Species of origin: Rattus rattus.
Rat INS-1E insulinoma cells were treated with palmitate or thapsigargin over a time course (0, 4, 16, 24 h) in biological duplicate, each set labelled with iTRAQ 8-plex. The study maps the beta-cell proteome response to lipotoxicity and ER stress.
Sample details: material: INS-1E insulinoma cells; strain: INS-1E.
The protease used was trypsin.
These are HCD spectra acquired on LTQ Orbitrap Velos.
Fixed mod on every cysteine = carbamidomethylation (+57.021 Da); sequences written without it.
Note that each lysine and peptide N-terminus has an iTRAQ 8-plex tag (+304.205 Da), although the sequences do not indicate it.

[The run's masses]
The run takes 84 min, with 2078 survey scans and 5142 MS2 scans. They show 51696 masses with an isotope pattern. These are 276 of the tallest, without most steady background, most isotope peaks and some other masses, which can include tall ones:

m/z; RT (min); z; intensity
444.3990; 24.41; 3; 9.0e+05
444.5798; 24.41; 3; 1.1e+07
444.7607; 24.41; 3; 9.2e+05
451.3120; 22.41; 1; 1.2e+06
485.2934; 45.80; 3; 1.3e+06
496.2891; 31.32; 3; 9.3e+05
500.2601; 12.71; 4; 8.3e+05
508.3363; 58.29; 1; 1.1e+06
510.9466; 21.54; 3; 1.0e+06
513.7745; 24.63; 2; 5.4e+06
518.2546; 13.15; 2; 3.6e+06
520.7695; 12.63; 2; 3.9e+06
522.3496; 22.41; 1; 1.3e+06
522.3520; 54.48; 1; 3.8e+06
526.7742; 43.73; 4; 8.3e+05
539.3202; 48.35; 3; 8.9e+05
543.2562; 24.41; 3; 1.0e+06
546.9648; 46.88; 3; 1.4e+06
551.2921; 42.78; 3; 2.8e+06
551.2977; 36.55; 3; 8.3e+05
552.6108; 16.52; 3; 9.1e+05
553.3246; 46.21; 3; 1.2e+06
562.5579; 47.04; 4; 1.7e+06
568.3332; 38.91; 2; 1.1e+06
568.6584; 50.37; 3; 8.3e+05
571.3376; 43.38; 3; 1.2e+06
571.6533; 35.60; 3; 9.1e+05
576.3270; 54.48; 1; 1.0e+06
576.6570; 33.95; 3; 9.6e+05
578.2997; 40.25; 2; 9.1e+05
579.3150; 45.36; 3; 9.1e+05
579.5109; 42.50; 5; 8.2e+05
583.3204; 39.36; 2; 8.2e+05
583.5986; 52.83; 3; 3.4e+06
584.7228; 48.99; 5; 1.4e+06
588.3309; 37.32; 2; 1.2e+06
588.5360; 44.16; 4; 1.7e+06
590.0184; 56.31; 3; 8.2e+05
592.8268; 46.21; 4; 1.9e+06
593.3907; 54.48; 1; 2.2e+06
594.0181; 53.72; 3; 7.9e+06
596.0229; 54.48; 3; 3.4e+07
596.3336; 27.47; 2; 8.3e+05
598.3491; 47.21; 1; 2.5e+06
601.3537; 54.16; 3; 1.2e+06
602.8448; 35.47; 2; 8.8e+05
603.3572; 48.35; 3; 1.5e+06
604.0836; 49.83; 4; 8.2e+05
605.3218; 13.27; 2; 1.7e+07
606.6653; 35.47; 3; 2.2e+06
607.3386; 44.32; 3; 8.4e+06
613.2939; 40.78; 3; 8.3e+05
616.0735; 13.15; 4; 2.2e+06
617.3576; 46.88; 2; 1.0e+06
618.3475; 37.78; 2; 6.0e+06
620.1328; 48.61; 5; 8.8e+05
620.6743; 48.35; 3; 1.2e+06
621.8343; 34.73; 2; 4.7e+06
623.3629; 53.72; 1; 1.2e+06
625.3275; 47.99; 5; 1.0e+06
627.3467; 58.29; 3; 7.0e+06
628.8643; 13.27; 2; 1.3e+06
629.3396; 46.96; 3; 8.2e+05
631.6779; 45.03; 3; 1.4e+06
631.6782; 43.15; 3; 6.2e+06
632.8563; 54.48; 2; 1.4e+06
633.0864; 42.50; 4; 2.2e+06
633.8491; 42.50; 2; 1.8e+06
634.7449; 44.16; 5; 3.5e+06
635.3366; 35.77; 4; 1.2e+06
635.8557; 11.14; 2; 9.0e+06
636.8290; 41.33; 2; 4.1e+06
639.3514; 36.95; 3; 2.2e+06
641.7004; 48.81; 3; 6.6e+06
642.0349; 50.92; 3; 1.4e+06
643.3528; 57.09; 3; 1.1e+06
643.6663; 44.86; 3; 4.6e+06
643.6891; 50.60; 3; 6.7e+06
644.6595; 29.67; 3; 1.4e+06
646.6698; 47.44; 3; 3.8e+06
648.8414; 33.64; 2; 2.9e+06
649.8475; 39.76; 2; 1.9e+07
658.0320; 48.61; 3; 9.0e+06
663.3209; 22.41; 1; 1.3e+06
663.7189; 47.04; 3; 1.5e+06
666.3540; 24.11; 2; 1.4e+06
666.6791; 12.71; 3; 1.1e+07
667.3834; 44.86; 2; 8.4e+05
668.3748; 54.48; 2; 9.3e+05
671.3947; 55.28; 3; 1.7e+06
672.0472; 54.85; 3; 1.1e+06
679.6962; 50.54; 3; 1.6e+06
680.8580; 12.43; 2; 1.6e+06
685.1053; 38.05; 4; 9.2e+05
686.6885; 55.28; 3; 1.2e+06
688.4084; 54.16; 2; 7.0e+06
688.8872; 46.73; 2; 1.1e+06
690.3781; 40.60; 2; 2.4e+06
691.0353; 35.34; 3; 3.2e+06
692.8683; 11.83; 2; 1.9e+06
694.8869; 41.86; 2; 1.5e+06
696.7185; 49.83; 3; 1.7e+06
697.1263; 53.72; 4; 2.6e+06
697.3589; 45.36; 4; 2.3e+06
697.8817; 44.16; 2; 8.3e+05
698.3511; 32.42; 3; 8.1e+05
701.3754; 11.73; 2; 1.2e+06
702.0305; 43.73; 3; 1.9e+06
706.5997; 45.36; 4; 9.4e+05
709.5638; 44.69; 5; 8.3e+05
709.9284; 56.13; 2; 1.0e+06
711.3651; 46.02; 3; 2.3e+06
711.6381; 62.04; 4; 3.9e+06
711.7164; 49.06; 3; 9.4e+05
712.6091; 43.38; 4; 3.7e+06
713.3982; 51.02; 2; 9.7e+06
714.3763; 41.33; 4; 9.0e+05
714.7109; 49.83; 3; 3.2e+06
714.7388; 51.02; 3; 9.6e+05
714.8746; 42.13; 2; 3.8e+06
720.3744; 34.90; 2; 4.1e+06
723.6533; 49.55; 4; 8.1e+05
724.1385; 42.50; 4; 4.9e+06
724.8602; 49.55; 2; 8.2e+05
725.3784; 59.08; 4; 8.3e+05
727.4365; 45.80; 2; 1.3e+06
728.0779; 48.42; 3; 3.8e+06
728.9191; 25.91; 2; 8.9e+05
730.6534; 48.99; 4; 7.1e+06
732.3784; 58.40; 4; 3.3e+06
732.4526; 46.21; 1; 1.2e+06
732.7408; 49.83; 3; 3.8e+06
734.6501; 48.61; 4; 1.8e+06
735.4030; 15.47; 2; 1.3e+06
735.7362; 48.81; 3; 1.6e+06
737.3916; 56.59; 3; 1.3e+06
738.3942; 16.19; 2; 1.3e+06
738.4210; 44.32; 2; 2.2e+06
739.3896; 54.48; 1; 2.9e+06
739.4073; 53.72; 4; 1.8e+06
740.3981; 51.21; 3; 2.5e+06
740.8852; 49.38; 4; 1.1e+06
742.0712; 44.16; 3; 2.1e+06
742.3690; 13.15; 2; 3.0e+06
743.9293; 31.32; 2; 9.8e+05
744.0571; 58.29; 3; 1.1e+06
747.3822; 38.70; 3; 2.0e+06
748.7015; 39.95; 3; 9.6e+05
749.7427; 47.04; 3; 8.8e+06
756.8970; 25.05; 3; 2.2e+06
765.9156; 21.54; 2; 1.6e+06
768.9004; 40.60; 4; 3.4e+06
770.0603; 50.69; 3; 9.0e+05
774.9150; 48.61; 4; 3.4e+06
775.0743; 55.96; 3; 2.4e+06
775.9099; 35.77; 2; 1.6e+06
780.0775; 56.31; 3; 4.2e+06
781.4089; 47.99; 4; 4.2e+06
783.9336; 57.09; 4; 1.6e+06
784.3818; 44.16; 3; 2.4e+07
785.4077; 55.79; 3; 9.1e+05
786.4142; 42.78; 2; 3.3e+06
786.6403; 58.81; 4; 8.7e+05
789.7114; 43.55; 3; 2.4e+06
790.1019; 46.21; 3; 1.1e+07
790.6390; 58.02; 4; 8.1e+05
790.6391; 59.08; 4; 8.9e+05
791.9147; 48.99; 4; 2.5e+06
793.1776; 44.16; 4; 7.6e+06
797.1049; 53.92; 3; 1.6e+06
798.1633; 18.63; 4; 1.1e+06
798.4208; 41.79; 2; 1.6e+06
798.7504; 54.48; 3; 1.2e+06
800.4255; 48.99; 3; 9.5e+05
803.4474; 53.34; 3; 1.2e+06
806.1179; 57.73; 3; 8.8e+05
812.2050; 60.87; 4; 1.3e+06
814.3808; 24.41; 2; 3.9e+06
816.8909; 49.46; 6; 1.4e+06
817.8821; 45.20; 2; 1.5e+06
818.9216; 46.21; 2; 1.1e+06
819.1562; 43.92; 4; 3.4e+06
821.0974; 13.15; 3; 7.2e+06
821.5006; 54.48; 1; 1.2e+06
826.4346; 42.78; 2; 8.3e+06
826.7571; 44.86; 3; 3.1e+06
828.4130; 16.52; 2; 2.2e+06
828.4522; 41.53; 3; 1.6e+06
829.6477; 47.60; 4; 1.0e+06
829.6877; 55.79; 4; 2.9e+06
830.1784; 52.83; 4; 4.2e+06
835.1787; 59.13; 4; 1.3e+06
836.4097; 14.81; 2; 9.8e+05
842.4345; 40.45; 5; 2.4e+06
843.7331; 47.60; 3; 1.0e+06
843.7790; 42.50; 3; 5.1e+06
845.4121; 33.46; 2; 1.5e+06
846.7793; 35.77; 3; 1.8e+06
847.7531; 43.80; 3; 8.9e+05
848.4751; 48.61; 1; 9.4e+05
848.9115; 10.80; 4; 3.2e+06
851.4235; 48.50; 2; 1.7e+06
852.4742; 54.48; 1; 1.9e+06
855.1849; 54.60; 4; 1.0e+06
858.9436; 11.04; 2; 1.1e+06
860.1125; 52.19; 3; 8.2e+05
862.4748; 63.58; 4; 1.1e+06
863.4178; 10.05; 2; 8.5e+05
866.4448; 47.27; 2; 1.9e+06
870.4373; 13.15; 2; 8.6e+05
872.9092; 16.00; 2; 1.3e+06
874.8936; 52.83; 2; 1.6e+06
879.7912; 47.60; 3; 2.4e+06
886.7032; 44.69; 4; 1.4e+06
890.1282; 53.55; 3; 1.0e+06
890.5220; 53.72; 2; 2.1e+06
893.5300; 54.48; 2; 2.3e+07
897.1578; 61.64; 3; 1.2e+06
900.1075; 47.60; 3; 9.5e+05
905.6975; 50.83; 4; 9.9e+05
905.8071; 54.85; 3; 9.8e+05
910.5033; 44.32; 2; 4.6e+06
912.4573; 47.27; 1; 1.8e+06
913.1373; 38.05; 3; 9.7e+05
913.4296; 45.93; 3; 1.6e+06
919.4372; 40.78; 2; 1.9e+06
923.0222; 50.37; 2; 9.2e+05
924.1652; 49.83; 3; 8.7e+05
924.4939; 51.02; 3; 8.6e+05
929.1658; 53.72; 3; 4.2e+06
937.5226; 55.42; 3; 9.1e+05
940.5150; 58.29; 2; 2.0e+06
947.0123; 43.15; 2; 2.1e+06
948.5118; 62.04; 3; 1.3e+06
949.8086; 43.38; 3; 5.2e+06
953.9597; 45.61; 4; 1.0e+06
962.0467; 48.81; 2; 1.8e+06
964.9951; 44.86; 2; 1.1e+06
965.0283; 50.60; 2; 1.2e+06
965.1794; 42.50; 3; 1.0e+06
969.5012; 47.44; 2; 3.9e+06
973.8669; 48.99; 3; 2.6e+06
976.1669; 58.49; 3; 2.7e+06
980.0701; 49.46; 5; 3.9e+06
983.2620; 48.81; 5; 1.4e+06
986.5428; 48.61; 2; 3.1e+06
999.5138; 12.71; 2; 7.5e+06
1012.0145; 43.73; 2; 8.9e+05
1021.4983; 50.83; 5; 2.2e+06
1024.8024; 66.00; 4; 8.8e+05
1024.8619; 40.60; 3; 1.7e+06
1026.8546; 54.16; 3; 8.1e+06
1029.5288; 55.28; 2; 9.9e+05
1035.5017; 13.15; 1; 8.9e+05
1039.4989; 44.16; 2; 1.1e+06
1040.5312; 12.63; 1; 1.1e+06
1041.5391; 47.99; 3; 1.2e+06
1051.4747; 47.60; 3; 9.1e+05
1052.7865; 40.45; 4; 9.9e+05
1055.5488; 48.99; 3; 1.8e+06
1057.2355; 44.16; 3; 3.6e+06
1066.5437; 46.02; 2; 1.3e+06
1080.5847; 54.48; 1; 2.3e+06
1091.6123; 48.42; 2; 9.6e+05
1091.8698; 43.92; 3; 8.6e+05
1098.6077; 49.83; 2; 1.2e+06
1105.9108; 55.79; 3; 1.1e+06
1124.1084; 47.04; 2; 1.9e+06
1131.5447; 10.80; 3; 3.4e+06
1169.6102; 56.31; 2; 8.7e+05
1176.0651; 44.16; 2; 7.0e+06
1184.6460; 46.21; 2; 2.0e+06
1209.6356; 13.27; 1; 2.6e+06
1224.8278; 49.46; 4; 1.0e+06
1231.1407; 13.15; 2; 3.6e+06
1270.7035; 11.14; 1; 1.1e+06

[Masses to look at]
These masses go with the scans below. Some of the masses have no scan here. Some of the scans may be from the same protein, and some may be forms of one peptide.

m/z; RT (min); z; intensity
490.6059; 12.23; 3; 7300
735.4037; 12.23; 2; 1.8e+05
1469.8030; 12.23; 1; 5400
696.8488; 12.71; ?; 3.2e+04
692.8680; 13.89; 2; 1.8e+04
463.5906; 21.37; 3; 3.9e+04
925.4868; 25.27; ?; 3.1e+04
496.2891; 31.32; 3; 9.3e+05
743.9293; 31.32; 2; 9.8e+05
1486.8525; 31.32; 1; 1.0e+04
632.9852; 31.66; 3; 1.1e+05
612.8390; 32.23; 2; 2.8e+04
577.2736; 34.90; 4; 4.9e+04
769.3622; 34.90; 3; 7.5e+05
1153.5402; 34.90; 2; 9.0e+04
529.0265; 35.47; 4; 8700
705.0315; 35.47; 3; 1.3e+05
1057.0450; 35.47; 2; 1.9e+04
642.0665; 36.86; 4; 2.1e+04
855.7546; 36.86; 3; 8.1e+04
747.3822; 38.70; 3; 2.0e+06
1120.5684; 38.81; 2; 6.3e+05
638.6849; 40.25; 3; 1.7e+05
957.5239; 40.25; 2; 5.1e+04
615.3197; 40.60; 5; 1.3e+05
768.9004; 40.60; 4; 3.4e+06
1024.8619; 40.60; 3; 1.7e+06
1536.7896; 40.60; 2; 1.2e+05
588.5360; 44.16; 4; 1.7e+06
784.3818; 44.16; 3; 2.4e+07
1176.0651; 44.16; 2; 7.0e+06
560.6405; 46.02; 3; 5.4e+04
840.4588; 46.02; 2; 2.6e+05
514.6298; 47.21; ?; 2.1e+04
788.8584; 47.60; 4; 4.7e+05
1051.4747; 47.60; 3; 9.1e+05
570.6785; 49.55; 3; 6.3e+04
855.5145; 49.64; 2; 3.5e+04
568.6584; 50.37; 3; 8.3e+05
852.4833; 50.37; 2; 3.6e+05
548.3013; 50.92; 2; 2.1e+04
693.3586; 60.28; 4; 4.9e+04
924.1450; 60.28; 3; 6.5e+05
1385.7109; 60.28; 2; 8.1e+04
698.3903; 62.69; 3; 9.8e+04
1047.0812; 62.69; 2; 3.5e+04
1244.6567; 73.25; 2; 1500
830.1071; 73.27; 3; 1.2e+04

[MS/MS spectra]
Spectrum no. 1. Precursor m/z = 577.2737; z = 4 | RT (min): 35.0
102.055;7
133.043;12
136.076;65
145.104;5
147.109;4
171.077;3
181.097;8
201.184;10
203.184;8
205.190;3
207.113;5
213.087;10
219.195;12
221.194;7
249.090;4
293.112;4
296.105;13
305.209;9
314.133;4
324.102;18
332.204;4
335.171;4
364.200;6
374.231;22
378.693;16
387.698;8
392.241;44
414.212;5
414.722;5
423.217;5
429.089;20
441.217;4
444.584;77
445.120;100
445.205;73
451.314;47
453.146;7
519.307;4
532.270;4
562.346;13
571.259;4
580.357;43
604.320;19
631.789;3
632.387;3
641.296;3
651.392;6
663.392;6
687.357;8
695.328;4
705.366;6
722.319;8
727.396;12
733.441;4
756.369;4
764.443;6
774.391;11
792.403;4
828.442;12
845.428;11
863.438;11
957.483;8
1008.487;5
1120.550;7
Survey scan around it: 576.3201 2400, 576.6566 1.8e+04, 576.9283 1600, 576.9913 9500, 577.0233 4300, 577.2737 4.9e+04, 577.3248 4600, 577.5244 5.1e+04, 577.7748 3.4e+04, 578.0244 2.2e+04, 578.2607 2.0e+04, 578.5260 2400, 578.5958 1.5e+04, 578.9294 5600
Fragment assignments:
102.055	imm E
133.043	imm C(cam)
136.076	imm Y
305.209	intact tag
314.133	int PDT
332.204	y3-64^2
364.200	y3^2
392.241	b1
414.722	y4^2
451.314	y1
453.146	int CYE
562.346	y2-18
580.357	y2
604.320	b3
631.789	y7-18^2
663.392	y3-64
687.357	b4-18
705.366	b4
722.319	y8^2
727.396	y3
764.443	y4-64
774.391	b5-18
792.403	b5
828.442	y4
845.428	b6-18
863.438	b6
957.483	y5
1008.487	b7-18
1120.550	y6
Proposed peptide: SPDTSAYCYETM[Oxidation]EK
Probability correct: 99%

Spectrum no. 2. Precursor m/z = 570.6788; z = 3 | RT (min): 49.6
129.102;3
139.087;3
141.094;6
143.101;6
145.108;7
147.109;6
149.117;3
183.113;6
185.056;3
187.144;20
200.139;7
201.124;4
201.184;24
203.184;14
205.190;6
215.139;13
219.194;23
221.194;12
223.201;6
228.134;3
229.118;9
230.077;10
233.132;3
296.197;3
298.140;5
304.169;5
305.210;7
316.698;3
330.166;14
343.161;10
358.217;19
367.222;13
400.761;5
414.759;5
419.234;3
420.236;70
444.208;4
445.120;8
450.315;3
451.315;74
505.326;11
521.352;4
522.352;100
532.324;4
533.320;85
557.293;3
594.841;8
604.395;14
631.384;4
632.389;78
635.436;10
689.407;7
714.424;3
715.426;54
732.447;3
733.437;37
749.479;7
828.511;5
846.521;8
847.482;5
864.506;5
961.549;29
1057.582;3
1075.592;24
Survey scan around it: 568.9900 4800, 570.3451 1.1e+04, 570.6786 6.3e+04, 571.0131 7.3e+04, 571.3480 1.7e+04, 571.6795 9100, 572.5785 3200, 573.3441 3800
Fragment assignments:
183.113	int VT-18
187.144	int TL-28
200.139	int NL-28
201.124	int VT
215.139	int TL
228.134	int NL
229.118	int LD
230.077	int DN
305.210	intact tag
330.166	int TLD
343.161	int LDN
420.236	b1
444.208	int TLDN
451.315	y1
505.326	a2
522.352	y2
533.320	b2
604.395	a3
632.389	b3
635.436	y3
715.426	b4-18
732.447	y4-17
733.437	b4
749.479	y4
828.511	b5-18
846.521	b5
847.482	y5-17
864.506	y5
961.549	b6
1057.582	b7-18
1075.592	b7
Proposed peptide: DLVTLDNLAK
Probability correct: 99%

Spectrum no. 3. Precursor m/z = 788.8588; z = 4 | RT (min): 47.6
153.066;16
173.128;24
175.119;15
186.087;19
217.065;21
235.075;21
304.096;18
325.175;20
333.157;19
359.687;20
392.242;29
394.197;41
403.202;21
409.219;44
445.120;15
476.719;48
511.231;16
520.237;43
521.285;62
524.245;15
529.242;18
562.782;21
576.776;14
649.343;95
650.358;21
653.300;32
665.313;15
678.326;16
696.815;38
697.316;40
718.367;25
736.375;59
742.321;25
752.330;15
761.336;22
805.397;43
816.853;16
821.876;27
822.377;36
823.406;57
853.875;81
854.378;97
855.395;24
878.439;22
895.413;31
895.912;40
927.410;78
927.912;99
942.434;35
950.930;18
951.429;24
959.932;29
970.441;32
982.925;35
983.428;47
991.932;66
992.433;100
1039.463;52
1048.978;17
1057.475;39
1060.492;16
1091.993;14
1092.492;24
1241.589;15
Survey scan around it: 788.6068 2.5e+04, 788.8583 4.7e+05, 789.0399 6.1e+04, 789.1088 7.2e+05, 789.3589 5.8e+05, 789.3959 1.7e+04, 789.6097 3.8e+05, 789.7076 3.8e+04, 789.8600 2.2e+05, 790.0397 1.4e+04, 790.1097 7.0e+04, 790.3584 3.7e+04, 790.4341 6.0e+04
Fragment assignments:
175.119	y1
186.087	int GQ
217.065	int SM[Oxidation]-18
235.075	int SM[Oxidation]
333.157	int FGQ
392.242	b1
409.219	y3
521.285	b2
524.245	y4
649.343	b3
650.358	b3 M+1
653.300	y11^2
678.326	y6-64
696.815	y12^2
697.316	y12^2 M+1
718.367	b4-18
736.375	b4
742.321	y6
752.330	y13-18^2
761.336	y13^2
805.397	b5-18
816.853	y14-17^2
821.876	y15-64^2
822.377	y15-64^2 M+1
823.406	b5
853.875	y15^2
854.378	y15^2 M+1
855.395	y7
878.439	y8-64
895.413	y16-64^2
895.912	y16-64^2 M+1
927.410	y16^2
927.912	y16^2 M+1
942.434	y8
959.932	y17-64^2
970.441	b6
982.925	y17-18^2
983.428	y17-17^2
991.932	y17^2
992.433	y17^2 M+1
1039.463	b7-18
1057.475	b7
1091.993	y19^2
1092.492	y19^2 M+1
1241.589	b20^2
Proposed peptide: SEQSSM[Oxidation]SIEFGQESPEHSLAM[Oxidation]DFSR
Probability correct: 99%

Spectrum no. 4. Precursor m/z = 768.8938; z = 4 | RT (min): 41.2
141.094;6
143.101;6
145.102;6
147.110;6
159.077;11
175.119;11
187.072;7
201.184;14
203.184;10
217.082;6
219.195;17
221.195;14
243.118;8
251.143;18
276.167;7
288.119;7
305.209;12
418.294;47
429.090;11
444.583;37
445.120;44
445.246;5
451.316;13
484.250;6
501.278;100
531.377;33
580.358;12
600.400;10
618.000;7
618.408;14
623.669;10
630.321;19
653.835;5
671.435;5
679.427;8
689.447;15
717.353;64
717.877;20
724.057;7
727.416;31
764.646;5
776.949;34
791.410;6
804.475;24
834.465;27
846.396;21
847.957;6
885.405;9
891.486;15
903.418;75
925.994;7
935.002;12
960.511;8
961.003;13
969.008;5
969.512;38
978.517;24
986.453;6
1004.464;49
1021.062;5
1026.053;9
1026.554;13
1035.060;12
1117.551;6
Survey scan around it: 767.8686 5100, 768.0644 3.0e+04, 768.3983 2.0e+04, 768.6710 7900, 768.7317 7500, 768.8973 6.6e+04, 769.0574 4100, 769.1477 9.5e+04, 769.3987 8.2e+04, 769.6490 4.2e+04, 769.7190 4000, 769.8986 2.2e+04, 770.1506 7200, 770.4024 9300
Fragment assignments:
159.077	int SA
175.119	y1
187.072	int AN[Deamidated]
217.082	int ES
251.143	y4^2
276.167	y2
288.119	int TGE
305.209	intact tag
418.294	b1
484.250	y4-17
501.278	y4
531.377	b2
600.400	b3-18
618.408	b3
630.321	y5
671.435	b4-18
689.447	b4
717.353	y6
727.416	b8^2
764.646	precursor-17^4
776.949	b9^2
804.475	b5
834.465	b10^2
846.396	y7
885.405	y8-18
891.486	b11^2
903.418	y8
925.994	b12-18^2
935.002	b12^2
969.512	b13-18^2
978.517	b13^2
986.453	y9-18
1004.464	y9
1026.053	b14-18^2
1026.554	b14-18^2 M+1
1035.060	b14^2
1117.551	y10
Proposed peptide: IISAN[Deamidated]GCKVDNSSLTGESEPQTR
Probability correct: 99%

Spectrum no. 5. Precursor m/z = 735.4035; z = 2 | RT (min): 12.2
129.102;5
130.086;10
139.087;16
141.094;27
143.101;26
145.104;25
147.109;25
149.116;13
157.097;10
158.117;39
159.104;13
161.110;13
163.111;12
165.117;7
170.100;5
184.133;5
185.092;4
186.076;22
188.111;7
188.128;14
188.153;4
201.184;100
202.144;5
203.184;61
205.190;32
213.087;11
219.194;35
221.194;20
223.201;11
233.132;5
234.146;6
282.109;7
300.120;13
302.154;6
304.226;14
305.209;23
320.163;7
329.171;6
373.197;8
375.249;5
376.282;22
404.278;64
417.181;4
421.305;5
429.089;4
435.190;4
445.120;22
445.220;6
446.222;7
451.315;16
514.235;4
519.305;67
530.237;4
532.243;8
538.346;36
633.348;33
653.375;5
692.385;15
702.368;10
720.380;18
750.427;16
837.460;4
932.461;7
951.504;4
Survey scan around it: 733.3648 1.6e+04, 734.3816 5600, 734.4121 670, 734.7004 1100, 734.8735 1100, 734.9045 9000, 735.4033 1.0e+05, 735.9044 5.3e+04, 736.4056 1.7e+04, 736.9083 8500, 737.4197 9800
Fragment assignments:
282.109	int SPD-18
300.120	int SPD
305.209	intact tag
376.282	a1
404.278	b1
451.315	y1
519.305	b2
538.346	y2
633.348	b3
653.375	y3
692.385	a4
702.368	b4-18
720.380	b4
750.427	y4
837.460	y5
932.461	b6
951.504	y6
Proposed peptide: VDNSPDSK
Probability correct: 99%

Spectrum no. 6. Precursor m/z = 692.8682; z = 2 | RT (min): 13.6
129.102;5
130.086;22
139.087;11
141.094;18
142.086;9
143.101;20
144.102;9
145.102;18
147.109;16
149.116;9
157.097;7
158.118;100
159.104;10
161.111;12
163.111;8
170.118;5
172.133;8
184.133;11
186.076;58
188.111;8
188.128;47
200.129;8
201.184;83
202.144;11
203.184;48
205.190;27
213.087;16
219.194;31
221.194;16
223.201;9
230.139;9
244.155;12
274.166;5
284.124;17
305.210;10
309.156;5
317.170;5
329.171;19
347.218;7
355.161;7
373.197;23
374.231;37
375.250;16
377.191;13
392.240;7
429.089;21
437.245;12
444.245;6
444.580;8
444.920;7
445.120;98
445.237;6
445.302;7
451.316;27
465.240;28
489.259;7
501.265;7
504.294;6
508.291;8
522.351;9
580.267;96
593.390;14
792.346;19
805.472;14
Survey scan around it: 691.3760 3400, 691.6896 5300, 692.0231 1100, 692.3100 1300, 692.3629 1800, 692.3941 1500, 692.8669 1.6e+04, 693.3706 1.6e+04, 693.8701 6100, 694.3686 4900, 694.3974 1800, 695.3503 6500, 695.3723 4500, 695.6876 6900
Fragment assignments:
305.210	intact tag
437.245	a1
451.316	y1
465.240	b1
522.351	y2
580.267	b2
593.390	y3
792.346	b4
805.472	y5
Proposed peptide: CDPDAAK
Probability correct: 99%

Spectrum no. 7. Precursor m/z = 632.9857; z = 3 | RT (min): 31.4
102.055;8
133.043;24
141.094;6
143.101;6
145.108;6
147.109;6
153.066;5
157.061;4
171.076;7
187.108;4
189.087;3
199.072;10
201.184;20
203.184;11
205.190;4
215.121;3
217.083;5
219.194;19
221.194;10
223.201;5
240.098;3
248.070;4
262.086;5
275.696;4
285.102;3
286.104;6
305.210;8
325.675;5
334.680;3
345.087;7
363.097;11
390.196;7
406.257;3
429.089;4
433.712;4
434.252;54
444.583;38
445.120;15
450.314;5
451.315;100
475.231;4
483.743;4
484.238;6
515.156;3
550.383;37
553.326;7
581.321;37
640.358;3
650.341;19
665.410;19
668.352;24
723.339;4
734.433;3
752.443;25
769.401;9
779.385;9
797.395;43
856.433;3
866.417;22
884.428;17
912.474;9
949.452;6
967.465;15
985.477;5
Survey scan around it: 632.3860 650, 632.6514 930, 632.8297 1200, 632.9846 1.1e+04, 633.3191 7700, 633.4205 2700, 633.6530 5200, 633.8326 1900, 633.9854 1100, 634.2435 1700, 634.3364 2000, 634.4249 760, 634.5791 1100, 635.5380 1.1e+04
Fragment assignments:
102.055	imm E
133.043	imm C(cam)
171.076	int ST-18
189.087	int ST
199.072	int SE-18
217.083	int SE
248.070	int CS
262.086	int TC
275.696	y2^2
305.210	intact tag
345.087	int CSD-18
363.097	int CSD
406.257	a1
434.252	b1
451.315	y1
550.383	y2
553.326	a2
581.321	b2
640.358	a3
650.341	b3-18
665.410	y3
668.352	b3
723.339	y10-18^2
734.433	y4-18
752.443	y4
769.401	a4
779.385	b4-18
797.395	b4
856.433	a5
866.417	b5-18
884.428	b5
912.474	y5
967.465	b6-18
985.477	b6
Proposed peptide: EFSESTCSDVK
Probability correct: 99%

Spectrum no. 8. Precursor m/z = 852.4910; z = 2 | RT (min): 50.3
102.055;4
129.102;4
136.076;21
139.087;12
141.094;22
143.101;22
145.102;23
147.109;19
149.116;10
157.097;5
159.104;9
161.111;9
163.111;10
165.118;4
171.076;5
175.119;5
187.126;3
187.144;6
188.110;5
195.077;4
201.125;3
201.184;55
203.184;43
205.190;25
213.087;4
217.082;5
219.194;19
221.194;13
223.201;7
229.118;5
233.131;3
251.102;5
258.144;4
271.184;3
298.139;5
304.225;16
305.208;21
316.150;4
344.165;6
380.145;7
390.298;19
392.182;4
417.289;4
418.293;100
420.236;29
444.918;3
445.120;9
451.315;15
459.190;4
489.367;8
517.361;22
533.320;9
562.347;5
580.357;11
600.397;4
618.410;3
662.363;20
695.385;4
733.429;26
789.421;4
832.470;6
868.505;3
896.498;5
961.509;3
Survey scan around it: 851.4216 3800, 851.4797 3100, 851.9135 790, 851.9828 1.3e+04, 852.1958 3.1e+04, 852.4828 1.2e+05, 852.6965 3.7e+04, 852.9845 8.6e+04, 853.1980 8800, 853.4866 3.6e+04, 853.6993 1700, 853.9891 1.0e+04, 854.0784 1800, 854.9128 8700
Fragment assignments:
102.055	imm E
136.076	imm Y
298.139	int VTD-18
305.208	intact tag
316.150	int VTD
380.145	int TDY
390.298	a1
392.182	int DYL
418.293	b1
451.315	y1
489.367	a2
517.361	b2
562.347	y2-18
580.357	y2
600.397	b3-18
618.410	b3
695.385	y3
733.429	b4
868.505	a5
896.498	b5
Proposed peptide: LVTDYLDEK
Probability correct: 90%

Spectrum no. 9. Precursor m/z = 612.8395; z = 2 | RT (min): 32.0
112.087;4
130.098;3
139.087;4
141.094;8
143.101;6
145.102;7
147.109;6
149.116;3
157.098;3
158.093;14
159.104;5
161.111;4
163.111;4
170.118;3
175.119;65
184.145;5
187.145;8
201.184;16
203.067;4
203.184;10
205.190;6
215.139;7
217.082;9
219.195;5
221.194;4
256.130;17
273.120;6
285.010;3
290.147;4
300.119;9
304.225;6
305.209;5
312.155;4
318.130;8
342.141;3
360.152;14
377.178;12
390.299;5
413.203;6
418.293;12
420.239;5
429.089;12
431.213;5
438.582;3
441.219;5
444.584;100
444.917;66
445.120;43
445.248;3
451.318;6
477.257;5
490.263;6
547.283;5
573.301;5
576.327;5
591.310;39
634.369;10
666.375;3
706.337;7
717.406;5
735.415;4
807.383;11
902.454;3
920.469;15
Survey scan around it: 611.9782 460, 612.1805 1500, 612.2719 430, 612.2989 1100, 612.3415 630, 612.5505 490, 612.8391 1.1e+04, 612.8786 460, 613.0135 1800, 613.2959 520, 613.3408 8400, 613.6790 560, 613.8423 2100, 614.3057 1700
Fragment assignments:
112.087	imm R-17
158.093	y1-17
175.119	y1
273.120	y2-17
290.147	y2
300.119	int TDT-18
305.209	intact tag
318.130	int TDT
360.152	y3-17
377.178	y3
390.299	a1
418.293	b1
431.213	int TDTI
490.263	y4
573.301	y5-18
591.310	y5
634.369	b3
706.337	y6
717.406	b4-18
735.415	b4
807.383	y7
Proposed peptide: ITDTISDR
Probability correct: 99%

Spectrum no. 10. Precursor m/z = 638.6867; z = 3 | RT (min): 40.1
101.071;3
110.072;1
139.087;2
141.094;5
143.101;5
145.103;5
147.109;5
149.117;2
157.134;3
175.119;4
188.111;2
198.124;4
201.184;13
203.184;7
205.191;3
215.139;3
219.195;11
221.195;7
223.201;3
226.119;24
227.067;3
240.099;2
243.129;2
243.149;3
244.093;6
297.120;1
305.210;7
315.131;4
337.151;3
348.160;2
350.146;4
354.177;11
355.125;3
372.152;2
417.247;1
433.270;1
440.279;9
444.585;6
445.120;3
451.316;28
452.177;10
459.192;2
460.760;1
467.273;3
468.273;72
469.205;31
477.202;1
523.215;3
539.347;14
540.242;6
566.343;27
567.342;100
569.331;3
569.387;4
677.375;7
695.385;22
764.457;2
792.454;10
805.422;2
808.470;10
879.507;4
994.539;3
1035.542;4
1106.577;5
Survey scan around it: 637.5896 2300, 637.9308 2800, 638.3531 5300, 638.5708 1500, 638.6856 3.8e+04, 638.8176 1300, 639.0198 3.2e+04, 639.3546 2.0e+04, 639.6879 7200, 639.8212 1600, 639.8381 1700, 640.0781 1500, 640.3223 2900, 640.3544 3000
Fragment assignments:
101.071	imm Q
198.124	int PQ-28
215.139	int LE-28
226.119	int PQ
243.129	int LE
244.093	int QD
305.210	intact tag
315.131	int QDA
354.177	int PQQ
372.152	int QQD
440.279	a1
451.316	y1
468.273	b1
469.205	int PQQD
539.347	a2
540.242	int PQQDA
566.343	y2
567.342	b2
677.375	y3-18
695.385	y3
764.457	a4
792.454	b4
808.470	y4
879.507	y5
994.539	y6
1035.542	b6
1106.577	b7
Proposed peptide: YVPQQDALEDK
Probability correct: 99%

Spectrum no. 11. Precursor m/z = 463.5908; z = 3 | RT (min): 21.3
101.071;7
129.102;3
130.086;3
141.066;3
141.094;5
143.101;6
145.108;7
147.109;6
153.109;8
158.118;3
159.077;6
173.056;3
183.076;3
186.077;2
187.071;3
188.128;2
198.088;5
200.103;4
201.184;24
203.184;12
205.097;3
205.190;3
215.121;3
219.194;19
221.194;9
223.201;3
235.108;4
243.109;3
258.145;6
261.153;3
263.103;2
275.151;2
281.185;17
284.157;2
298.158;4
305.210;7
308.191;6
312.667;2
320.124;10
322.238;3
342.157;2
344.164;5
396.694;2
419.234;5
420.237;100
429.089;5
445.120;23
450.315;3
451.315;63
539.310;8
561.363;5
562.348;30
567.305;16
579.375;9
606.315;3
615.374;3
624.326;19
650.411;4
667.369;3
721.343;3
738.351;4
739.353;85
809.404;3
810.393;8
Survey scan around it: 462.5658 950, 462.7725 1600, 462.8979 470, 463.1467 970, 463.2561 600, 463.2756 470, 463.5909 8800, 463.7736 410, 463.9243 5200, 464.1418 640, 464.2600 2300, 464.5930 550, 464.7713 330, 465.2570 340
Fragment assignments: none
Proposed peptide: unknown

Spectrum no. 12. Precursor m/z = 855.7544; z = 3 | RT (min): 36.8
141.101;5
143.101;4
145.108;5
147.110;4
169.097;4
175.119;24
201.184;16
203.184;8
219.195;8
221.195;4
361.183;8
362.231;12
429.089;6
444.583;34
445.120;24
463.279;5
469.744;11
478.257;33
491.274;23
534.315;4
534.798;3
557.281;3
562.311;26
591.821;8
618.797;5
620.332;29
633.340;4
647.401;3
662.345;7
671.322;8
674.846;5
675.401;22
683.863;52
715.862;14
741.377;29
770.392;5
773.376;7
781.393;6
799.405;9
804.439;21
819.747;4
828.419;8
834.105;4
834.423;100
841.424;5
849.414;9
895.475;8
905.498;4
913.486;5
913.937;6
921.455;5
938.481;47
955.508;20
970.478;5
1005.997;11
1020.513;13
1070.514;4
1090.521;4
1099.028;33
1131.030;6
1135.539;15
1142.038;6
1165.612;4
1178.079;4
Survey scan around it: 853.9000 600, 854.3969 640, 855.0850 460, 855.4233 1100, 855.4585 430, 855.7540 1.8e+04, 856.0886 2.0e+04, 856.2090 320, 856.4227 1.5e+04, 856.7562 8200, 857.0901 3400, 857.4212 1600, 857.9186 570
Fragment assignments:
141.101	int PA-28
169.097	int PA
175.119	y1
361.183	y3
362.231	b1
463.279	a2
469.744	y9-17^2
478.257	y9^2
491.274	b2
534.315	a3
534.798	y10^2
557.281	y5-17
562.311	b3
591.821	y12^2
647.401	a4
671.322	y6-17
675.401	b4
683.863	y14-64^2
715.862	y14^2
741.377	y15-64^2
770.392	y7-17
773.376	y15^2
804.439	b5
834.423	precursor-64^3
841.424	y8-17
905.498	b6
938.481	y9-17
955.508	y9
1020.513	b7
1135.539	b8
1165.612	y12-17
Proposed peptide: GEAIETDDTM[Oxidation]GGIPAVNGRGER
Probability correct: 99%

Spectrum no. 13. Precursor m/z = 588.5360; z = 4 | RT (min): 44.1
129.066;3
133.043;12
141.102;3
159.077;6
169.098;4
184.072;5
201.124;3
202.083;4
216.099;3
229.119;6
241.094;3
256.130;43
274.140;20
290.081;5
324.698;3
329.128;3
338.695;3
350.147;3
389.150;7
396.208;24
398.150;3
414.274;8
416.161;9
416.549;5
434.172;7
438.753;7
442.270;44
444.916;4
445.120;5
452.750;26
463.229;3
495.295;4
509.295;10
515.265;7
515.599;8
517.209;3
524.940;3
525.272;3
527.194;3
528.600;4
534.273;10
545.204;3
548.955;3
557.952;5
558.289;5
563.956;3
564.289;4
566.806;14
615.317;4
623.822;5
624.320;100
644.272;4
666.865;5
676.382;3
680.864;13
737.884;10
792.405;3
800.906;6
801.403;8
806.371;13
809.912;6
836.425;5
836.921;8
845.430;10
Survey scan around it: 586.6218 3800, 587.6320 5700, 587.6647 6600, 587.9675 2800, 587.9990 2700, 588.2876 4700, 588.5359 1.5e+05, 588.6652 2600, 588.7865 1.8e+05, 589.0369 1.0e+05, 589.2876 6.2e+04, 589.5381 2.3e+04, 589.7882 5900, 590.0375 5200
Fragment assignments:
129.066	int GA
133.043	imm C(cam)
141.102	int PA-28
159.077	y2-18
169.098	int PA
184.072	int NS-18
201.124	int DI-28
202.083	int NS
216.099	int SGA
229.119	int DI
256.130	y3-18
274.140	y3
290.081	int EC
329.128	int CPA
338.695	b3^2
350.147	int PHD
389.150	int VEC
396.208	b4^2
414.274	a1
416.161	y4-18
416.549	b8^3
434.172	y4
442.270	b1
452.750	b5^2
463.229	int PHDI
509.295	b6^2
545.204	y5-18
563.956	b13^3
564.289	b13^3 M+1
566.806	b7^2
615.317	b8-18^2
624.320	b8^2
644.272	y6-18
676.382	b3
680.864	b9^2
737.884	b10^2
800.906	b12-18^2
801.403	b12-17^2
809.912	b12^2
836.425	b13-18^2
836.921	b13-17^2
845.430	b13^2
Proposed peptide: HPHDIIDDINSGAVECPAS
Probability correct: 99%

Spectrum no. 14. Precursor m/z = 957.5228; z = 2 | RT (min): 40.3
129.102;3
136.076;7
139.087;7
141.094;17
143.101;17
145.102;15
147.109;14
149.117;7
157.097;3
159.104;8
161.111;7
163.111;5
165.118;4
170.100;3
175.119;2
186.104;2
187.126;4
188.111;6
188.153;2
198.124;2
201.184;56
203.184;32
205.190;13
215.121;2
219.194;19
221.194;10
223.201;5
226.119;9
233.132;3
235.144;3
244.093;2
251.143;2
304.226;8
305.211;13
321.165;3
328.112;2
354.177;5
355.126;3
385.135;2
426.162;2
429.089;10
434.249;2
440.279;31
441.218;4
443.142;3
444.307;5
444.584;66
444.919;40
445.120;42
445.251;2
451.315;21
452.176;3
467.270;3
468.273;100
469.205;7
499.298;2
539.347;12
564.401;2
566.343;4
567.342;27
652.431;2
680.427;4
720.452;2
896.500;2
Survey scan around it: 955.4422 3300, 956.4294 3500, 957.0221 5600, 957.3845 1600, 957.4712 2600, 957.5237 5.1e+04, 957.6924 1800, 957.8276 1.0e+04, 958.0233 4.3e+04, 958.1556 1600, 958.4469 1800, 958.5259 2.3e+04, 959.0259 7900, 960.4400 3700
The same neutral mass as scan 10, at another charge and at about the same time. The peaks in common include that scan's b1, b2, y1 and y2.
Fragment assignments:
136.076	imm Y
305.211	intact tag
354.177	int PQQ
440.279	a1
451.315	y1
468.273	b1
469.205	int PQQD
539.347	a2
566.343	y2
567.342	b2
Proposed peptide: YVPQQDALEDK
Probability correct: 90%

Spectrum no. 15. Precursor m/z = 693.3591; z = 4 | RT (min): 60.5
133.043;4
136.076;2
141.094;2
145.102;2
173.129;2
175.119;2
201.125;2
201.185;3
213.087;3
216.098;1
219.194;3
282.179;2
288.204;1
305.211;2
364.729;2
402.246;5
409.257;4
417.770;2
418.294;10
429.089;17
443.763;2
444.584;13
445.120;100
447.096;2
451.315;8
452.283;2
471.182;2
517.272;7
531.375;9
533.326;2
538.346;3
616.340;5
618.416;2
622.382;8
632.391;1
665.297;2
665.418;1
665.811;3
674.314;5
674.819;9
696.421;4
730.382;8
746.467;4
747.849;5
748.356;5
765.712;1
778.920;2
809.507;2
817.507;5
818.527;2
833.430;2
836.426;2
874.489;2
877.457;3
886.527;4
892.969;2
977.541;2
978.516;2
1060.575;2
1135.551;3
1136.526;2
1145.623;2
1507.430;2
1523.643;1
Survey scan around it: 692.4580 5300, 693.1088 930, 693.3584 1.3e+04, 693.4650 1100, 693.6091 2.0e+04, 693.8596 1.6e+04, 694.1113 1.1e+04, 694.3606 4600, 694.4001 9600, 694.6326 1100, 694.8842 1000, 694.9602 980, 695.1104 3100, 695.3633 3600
Fragment assignments:
133.043	imm C(cam)
175.119	y1
288.204	y2
305.211	intact tag
402.246	y3
418.294	b1
471.182	int PDSGN
517.272	y4
531.375	b2
616.340	y5
618.416	b3
665.811	y12-17^2
674.314	y12^2
674.819	y12^2 M+1
730.382	y6
746.467	b4
747.849	y13^2
748.356	y13^2 M+1
817.507	b5
877.457	y7
977.541	b6
1135.551	y10
1145.623	b8-18
Proposed peptide: LISQACVSIFPDSGNFNVDNIR
Probability correct: 99%

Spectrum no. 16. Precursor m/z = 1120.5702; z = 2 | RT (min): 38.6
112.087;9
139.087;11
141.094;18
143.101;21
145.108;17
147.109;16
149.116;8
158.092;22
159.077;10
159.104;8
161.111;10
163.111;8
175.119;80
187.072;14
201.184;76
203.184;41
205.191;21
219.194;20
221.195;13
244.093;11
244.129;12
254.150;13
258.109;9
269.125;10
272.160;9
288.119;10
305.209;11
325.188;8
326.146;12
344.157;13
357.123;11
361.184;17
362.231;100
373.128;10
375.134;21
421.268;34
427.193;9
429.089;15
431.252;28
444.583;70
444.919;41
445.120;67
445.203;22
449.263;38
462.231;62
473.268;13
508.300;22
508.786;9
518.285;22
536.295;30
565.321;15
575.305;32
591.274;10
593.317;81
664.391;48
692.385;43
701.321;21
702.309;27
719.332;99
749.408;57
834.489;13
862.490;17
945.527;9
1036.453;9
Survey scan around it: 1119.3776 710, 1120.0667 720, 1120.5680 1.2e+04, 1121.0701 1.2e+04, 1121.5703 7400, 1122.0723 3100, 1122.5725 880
Fragment assignments:
112.087	imm R-17
158.092	y1-17
159.077	int TG
175.119	y1
187.072	int GE
244.093	int DQ
244.129	int SGV
254.150	int GLT-18
258.109	int QE
272.160	int GLT
288.119	int ETG
305.209	intact tag
344.157	y3-17
361.184	y3
362.231	b1
373.128	int DQE
421.268	a2
431.252	b2-18
445.203	y4-17
449.263	b2
462.231	y4
508.300	a3
518.285	b3-18
536.295	b3
565.321	a4
575.305	b4-18
591.274	y5
593.317	b4
664.391	a5
692.385	b5
701.321	y6-18
702.309	y6-17
719.332	y6
749.408	b6
834.489	a7
862.490	b7
945.527	b8-18
1036.453	y9
Proposed peptide: GSSGVGLTAAVTTDQETGER
Probability correct: 99%

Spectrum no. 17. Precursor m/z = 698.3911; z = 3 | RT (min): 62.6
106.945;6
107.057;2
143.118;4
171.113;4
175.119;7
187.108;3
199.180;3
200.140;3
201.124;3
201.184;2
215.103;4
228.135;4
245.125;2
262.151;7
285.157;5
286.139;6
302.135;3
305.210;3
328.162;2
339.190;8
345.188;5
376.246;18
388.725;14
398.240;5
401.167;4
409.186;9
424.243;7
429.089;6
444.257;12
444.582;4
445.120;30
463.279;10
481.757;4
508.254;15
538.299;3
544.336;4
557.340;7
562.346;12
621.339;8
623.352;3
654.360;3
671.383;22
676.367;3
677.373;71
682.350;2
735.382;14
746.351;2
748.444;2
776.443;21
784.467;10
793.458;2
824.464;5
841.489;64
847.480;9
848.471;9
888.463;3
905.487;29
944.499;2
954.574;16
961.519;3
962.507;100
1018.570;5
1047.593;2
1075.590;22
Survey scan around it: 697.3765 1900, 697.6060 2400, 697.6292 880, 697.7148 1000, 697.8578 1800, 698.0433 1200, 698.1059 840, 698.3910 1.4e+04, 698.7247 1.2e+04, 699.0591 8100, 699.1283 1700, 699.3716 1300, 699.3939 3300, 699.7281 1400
Fragment assignments:
143.118	int VA-28
171.113	int VA
175.119	y1
187.108	int SV
200.140	int LN-28
215.103	int VD
228.135	int LN
245.125	y2-17
262.151	y2
285.157	int GLN
286.139	int DVA
302.135	int SVD
305.210	intact tag
345.188	y3-64
376.246	b1
398.240	int IGLN
401.167	int DVAD
409.186	y3
444.257	y4-64
463.279	b2
508.254	y4
544.336	b3-18
557.340	y5-64
562.346	b3
621.339	y5
671.383	y6-64
677.373	b4
735.382	y6
748.444	a5
776.443	b5
784.467	y7-64
841.489	y8-64
847.480	b6
848.471	y7
888.463	y8-17
905.487	y8
944.499	b7-18
954.574	y9-64
962.507	b7
1018.570	y9
1047.593	a8
1075.590	b8
Proposed peptide: ASVDVADLIGLNLVM[Oxidation]SR
Probability correct: 99%

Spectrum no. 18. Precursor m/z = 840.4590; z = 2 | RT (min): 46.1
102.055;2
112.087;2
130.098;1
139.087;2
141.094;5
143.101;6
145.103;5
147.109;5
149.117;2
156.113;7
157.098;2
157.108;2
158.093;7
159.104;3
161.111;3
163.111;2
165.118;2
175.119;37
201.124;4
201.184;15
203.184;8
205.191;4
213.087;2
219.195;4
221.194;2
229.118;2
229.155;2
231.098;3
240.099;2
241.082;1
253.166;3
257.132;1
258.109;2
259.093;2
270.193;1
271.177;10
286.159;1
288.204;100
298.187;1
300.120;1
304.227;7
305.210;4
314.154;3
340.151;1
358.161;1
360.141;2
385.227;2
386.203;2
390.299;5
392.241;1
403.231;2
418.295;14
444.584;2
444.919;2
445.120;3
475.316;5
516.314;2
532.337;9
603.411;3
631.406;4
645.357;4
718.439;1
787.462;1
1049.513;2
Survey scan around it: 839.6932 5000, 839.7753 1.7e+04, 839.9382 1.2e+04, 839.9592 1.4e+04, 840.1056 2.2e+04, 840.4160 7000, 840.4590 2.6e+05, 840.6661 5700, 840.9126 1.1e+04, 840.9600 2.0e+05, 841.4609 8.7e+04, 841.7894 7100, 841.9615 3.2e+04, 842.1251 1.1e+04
Fragment assignments:
102.055	imm E
112.087	imm R-17
157.098	int GV
157.108	y1-18
158.093	y1-17
175.119	y1
201.124	int LD-28
213.087	int TE-18
229.118	int LD
231.098	int TE
241.082	int EE-18
259.093	int EE
270.193	y2-18
271.177	y2-17
288.204	y2
305.210	intact tag
340.151	int ELD-18
358.161	int ELD
360.141	int TEE
386.203	y3-17
390.299	a1
403.231	y3
418.295	b1
475.316	b2
516.314	y4
532.337	b3
603.411	a4
631.406	b4
645.357	y5
718.439	b5
787.462	b6-18
1049.513	y9
Proposed peptide: LGGVSSTEELDIR
Probability correct: 99%

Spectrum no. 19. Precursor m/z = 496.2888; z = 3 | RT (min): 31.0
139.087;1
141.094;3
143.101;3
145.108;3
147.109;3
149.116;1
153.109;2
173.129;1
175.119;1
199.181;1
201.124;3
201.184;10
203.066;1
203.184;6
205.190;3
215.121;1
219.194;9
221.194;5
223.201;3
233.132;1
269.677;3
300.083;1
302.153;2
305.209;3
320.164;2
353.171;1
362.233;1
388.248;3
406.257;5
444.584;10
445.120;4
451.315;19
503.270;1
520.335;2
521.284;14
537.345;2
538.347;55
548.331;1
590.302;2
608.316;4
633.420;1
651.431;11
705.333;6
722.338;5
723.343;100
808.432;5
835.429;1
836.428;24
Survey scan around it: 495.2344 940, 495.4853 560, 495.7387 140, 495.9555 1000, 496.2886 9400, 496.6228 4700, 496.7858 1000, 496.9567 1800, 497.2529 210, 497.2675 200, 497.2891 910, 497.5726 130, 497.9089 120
Fragment assignments:
173.129	int IS-28
201.124	int IS
203.066	int DS
269.677	y2^2
305.209	intact tag
406.257	b1
451.315	y1
503.270	b2-18
520.335	y2-18
521.284	b2
538.347	y2
590.302	b3-18
608.316	b3
633.420	y3-18
651.431	y3
705.333	b4-18
723.343	b4
808.432	a5
836.428	b5
Proposed peptide: TDSDIISK
Probability correct: 99%

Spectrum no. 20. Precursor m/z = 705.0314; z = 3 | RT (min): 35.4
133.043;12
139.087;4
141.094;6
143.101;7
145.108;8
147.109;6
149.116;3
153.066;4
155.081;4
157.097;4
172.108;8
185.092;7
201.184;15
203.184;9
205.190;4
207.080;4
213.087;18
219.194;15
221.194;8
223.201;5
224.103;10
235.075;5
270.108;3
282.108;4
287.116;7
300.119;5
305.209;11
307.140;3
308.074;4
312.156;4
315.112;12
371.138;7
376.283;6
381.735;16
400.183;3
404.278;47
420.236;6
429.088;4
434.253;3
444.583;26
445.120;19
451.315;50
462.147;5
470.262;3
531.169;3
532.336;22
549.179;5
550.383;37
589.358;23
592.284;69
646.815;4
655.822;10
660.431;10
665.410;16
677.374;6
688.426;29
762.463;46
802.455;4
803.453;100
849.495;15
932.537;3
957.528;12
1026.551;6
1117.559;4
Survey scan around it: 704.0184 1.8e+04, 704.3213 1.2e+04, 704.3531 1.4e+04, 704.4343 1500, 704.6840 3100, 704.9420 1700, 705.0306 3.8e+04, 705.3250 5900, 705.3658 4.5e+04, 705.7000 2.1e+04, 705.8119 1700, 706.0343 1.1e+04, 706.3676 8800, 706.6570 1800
Fragment assignments:
133.043	imm C(cam)
155.081	int PG
157.097	int GV
185.092	int SP
207.080	int M[Oxidation]S-28
213.087	int DP
235.075	int M[Oxidation]S
270.108	int DPG
282.108	int SPD-18
300.119	int SPD
305.209	intact tag
308.074	int CM[Oxidation]
312.156	int VDP
315.112	int PGC
376.283	a1
381.735	y4^2
400.183	int QGVD
404.278	b1
451.315	y1
462.147	int PGCM[Oxidation]
532.336	b2
549.179	int PGCM[Oxidation]S
550.383	y2
589.358	b3
646.815	y9-18^2
655.822	y9^2
660.431	a4
665.410	y3
688.426	b4
762.463	y4
803.453	b5
849.495	y5
932.537	y6-64
957.528	b7
1117.559	b8
Proposed peptide: VQGVDPGCM[Oxidation]SPDVK
Probability correct: 99%

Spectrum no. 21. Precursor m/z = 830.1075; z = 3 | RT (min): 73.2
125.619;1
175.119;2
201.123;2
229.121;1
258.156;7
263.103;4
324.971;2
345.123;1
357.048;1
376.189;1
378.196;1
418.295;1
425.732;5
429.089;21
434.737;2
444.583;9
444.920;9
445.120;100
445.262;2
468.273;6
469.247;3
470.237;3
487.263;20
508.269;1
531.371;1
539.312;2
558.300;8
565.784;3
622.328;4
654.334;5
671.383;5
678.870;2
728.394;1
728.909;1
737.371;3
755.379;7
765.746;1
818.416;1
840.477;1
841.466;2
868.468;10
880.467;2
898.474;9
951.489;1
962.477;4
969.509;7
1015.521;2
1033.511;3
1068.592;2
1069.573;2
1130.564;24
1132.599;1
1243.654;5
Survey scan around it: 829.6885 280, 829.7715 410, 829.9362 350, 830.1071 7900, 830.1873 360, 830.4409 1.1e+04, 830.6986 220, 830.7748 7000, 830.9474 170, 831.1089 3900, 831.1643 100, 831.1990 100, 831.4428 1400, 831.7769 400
Fragment assignments:
175.119	y1
258.156	y2-18
376.189	int LFD
468.273	b1
469.247	y5-18
470.237	y5-17
487.263	y5
539.312	b2
558.300	y6
654.334	b3
671.383	y7
728.394	y15-18^2
755.379	b4
818.416	y8
840.477	a5
868.468	b5
898.474	y10-64
962.477	y10
969.509	y11-64
1015.521	b6
1033.511	y11
1068.592	y12-64
1130.564	b7
1243.654	b8
Proposed peptide: YADTLFDILVAGSM[Oxidation]LAPGGTR
Probability correct: 99%

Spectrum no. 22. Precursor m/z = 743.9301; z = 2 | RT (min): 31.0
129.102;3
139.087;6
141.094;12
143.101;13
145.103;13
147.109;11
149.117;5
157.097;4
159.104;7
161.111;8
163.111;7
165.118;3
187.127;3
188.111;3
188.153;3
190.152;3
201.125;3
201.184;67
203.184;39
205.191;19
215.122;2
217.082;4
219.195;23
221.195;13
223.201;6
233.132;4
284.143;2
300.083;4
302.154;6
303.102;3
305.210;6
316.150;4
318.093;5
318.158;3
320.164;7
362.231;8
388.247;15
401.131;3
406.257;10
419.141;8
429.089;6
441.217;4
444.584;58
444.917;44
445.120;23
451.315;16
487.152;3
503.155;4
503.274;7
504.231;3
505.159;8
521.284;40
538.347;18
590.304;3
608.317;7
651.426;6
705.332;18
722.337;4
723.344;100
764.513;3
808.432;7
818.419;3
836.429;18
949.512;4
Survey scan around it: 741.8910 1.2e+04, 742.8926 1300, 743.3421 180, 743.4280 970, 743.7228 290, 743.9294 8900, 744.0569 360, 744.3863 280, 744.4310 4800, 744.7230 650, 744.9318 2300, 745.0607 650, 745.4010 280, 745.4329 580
Same neutral mass as scan 19, in a different charge state and at about the same time. The peaks in common include that scan's b1, b2, b3, b4, b5, y1, y2 and y3.
Fragment assignments:
300.083	int DSD-18
305.210	intact tag
316.150	int SDI
318.093	int DSD
406.257	b1
451.315	y1
503.274	b2-18
521.284	b2
538.347	y2
590.304	b3-18
608.317	b3
651.426	y3
705.332	b4-18
723.344	b4
764.513	y4
808.432	a5
818.419	b5-18
836.429	b5
949.512	b6
Proposed peptide: TDSDIISK
Probability correct: 99%

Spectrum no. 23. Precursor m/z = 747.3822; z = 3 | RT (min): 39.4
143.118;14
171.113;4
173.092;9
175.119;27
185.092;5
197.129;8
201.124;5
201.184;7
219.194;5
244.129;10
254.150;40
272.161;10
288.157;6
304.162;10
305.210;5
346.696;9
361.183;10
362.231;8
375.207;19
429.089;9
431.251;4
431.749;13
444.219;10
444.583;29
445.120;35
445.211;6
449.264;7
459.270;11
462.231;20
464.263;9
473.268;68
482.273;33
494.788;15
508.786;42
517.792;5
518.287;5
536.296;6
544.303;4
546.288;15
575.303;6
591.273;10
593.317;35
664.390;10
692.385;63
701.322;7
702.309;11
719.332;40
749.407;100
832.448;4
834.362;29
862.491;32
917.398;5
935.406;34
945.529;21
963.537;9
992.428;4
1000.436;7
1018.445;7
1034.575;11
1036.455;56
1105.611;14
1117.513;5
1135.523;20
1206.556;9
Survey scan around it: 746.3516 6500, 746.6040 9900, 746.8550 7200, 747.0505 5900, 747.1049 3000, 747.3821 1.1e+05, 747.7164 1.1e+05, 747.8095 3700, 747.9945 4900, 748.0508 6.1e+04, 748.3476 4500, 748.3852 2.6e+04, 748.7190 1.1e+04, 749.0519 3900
Same neutral mass as scan 16, at another charge. The peaks in common include scan 16's b6, b7, y1, y3, y4, y5, y6 and y9.
Fragment assignments:
143.118	int GL-28
171.113	int GL
173.092	int TA
175.119	y1
201.124	int VT
244.129	int SGV
254.150	int GLT-18
272.161	int GLT
304.162	y2
305.210	intact tag
361.183	y3
362.231	b1
431.251	b2-18
444.219	y4-18
445.211	y4-17
449.264	b2
462.231	y4
518.287	b3-18
536.296	b3
575.303	b4-18
591.273	y5
593.317	b4
664.390	a5
692.385	b5
701.322	y6-18
702.309	y6-17
719.332	y6
749.407	b6
834.362	y7
862.491	b7
917.398	y8-18
935.406	y8
945.529	b8-18
963.537	b8
1018.445	y9-18
1034.575	b9
1036.455	y9
1105.611	b10
1117.513	y10-18
1135.523	y10
1206.556	y11
Proposed peptide: GSSGVGLTAAVTTDQETGER
Probability correct: 99%

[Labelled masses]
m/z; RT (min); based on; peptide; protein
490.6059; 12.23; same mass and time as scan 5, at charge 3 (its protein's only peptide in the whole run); VDNSPDSK; Ift140 (rests on one peptide)
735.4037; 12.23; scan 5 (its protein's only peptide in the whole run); VDNSPDSK; Ift140 (rests on one peptide)
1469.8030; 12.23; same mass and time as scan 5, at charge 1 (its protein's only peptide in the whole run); VDNSPDSK; Ift140 (rests on one peptide)
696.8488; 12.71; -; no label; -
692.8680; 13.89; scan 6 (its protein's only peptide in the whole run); CDPDAAK; Ppa1 (rests on one peptide)
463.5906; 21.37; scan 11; no label; -
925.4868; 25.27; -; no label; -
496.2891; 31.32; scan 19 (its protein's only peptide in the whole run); TDSDIISK; Snrpb2 (rests on one peptide)
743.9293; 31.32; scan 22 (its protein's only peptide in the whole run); TDSDIISK; Snrpb2 (rests on one peptide)
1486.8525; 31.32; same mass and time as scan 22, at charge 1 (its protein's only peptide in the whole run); TDSDIISK; Snrpb2 (rests on one peptide)
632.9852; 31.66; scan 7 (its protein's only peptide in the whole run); EFSESTCSDVK; Ahctf1 (rests on one peptide)
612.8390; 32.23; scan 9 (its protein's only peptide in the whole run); ITDTISDR; Zdhhc23 (rests on one peptide)
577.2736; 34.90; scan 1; SPDTSAYCYETM[Oxidation]EK; Map1b
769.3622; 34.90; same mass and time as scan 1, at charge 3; SPDTSAYCYETM[Oxidation]EK; Map1b
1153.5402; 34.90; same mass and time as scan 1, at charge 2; SPDTSAYCYETM[Oxidation]EK; Map1b
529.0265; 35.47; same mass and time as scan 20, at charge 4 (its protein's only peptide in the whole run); VQGVDPGCM[Oxidation]SPDVK; Limk1 (rests on one peptide)
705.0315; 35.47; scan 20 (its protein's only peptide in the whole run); VQGVDPGCM[Oxidation]SPDVK; Limk1 (rests on one peptide)
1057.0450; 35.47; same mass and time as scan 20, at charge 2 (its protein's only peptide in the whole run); VQGVDPGCM[Oxidation]SPDVK; Limk1 (rests on one peptide)
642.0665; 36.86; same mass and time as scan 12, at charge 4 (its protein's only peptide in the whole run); GEAIETDDTM[Oxidation]GGIPAVNGRGER; Pip5k1c (rests on one peptide)
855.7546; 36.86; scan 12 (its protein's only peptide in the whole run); GEAIETDDTM[Oxidation]GGIPAVNGRGER; Pip5k1c (rests on one peptide)
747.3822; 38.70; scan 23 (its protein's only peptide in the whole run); GSSGVGLTAAVTTDQETGER; Mcm3 (rests on one peptide)
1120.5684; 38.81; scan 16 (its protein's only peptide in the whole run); GSSGVGLTAAVTTDQETGER; Mcm3 (rests on one peptide)
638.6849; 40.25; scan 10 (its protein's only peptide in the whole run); YVPQQDALEDK; Farp1 (rests on one peptide)
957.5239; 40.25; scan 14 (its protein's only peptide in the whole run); YVPQQDALEDK; Farp1 (rests on one peptide)
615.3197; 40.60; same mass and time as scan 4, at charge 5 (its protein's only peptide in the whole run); IISAN[Deamidated]GCKVDNSSLTGESEPQTR; Atp1a1 (rests on one peptide)
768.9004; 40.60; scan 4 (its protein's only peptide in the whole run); IISAN[Deamidated]GCKVDNSSLTGESEPQTR; Atp1a1 (rests on one peptide)
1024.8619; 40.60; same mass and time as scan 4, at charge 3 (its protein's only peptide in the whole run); IISAN[Deamidated]GCKVDNSSLTGESEPQTR; Atp1a1 (rests on one peptide)
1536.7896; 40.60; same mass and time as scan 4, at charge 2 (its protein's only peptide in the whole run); IISAN[Deamidated]GCKVDNSSLTGESEPQTR; Atp1a1 (rests on one peptide)
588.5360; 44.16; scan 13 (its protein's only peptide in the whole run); HPHDIIDDINSGAVECPAS; Rpl12 (rests on one peptide)
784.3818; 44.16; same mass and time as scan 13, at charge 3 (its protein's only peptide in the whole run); HPHDIIDDINSGAVECPAS; Rpl12 (rests on one peptide)
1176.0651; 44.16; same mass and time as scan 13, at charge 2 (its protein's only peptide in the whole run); HPHDIIDDINSGAVECPAS; Rpl12 (rests on one peptide)
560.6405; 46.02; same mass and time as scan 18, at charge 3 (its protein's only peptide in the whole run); LGGVSSTEELDIR; Rnf20 (rests on one peptide)
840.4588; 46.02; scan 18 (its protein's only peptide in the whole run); LGGVSSTEELDIR; Rnf20 (rests on one peptide)
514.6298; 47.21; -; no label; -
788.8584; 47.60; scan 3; SEQSSM[Oxidation]SIEFGQESPEHSLAM[Oxidation]DFSR; Map1b
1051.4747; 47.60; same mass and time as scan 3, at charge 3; SEQSSM[Oxidation]SIEFGQESPEHSLAM[Oxidation]DFSR; Map1b
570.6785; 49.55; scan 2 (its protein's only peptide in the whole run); DLVTLDNLAK; Mki67 (rests on one peptide)
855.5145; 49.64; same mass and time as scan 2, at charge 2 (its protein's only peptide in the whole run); DLVTLDNLAK; Mki67 (rests on one peptide)
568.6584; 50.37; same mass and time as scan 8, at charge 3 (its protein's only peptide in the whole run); LVTDYLDEK; Tbcd (rests on one peptide)
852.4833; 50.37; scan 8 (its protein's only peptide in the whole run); LVTDYLDEK; Tbcd (rests on one peptide)
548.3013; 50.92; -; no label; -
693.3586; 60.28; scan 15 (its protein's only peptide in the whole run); LISQACVSIFPDSGNFNVDNIR; Cct8 (rests on one peptide)
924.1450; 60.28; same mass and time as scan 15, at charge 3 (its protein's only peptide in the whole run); LISQACVSIFPDSGNFNVDNIR; Cct8 (rests on one peptide)
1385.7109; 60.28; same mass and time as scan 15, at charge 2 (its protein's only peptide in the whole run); LISQACVSIFPDSGNFNVDNIR; Cct8 (rests on one peptide)
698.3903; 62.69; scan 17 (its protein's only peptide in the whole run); ASVDVADLIGLNLVM[Oxidation]SR; Tmem147 (rests on one peptide)
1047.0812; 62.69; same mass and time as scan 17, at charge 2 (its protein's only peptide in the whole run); ASVDVADLIGLNLVM[Oxidation]SR; Tmem147 (rests on one peptide)
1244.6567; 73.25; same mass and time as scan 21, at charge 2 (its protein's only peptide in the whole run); YADTLFDILVAGSM[Oxidation]LAPGGTR; Bzw2 (rests on one peptide)
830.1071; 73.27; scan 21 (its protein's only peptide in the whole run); YADTLFDILVAGSM[Oxidation]LAPGGTR; Bzw2 (rests on one peptide)

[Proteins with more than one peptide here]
- Scans 1 and 3: 2 peptides of Microtubule-associated protein 1B (Map1b, P15205, Rattus norvegicus). These scans cover residues 1633-1657 and 2027-2040 of its 2461 residues.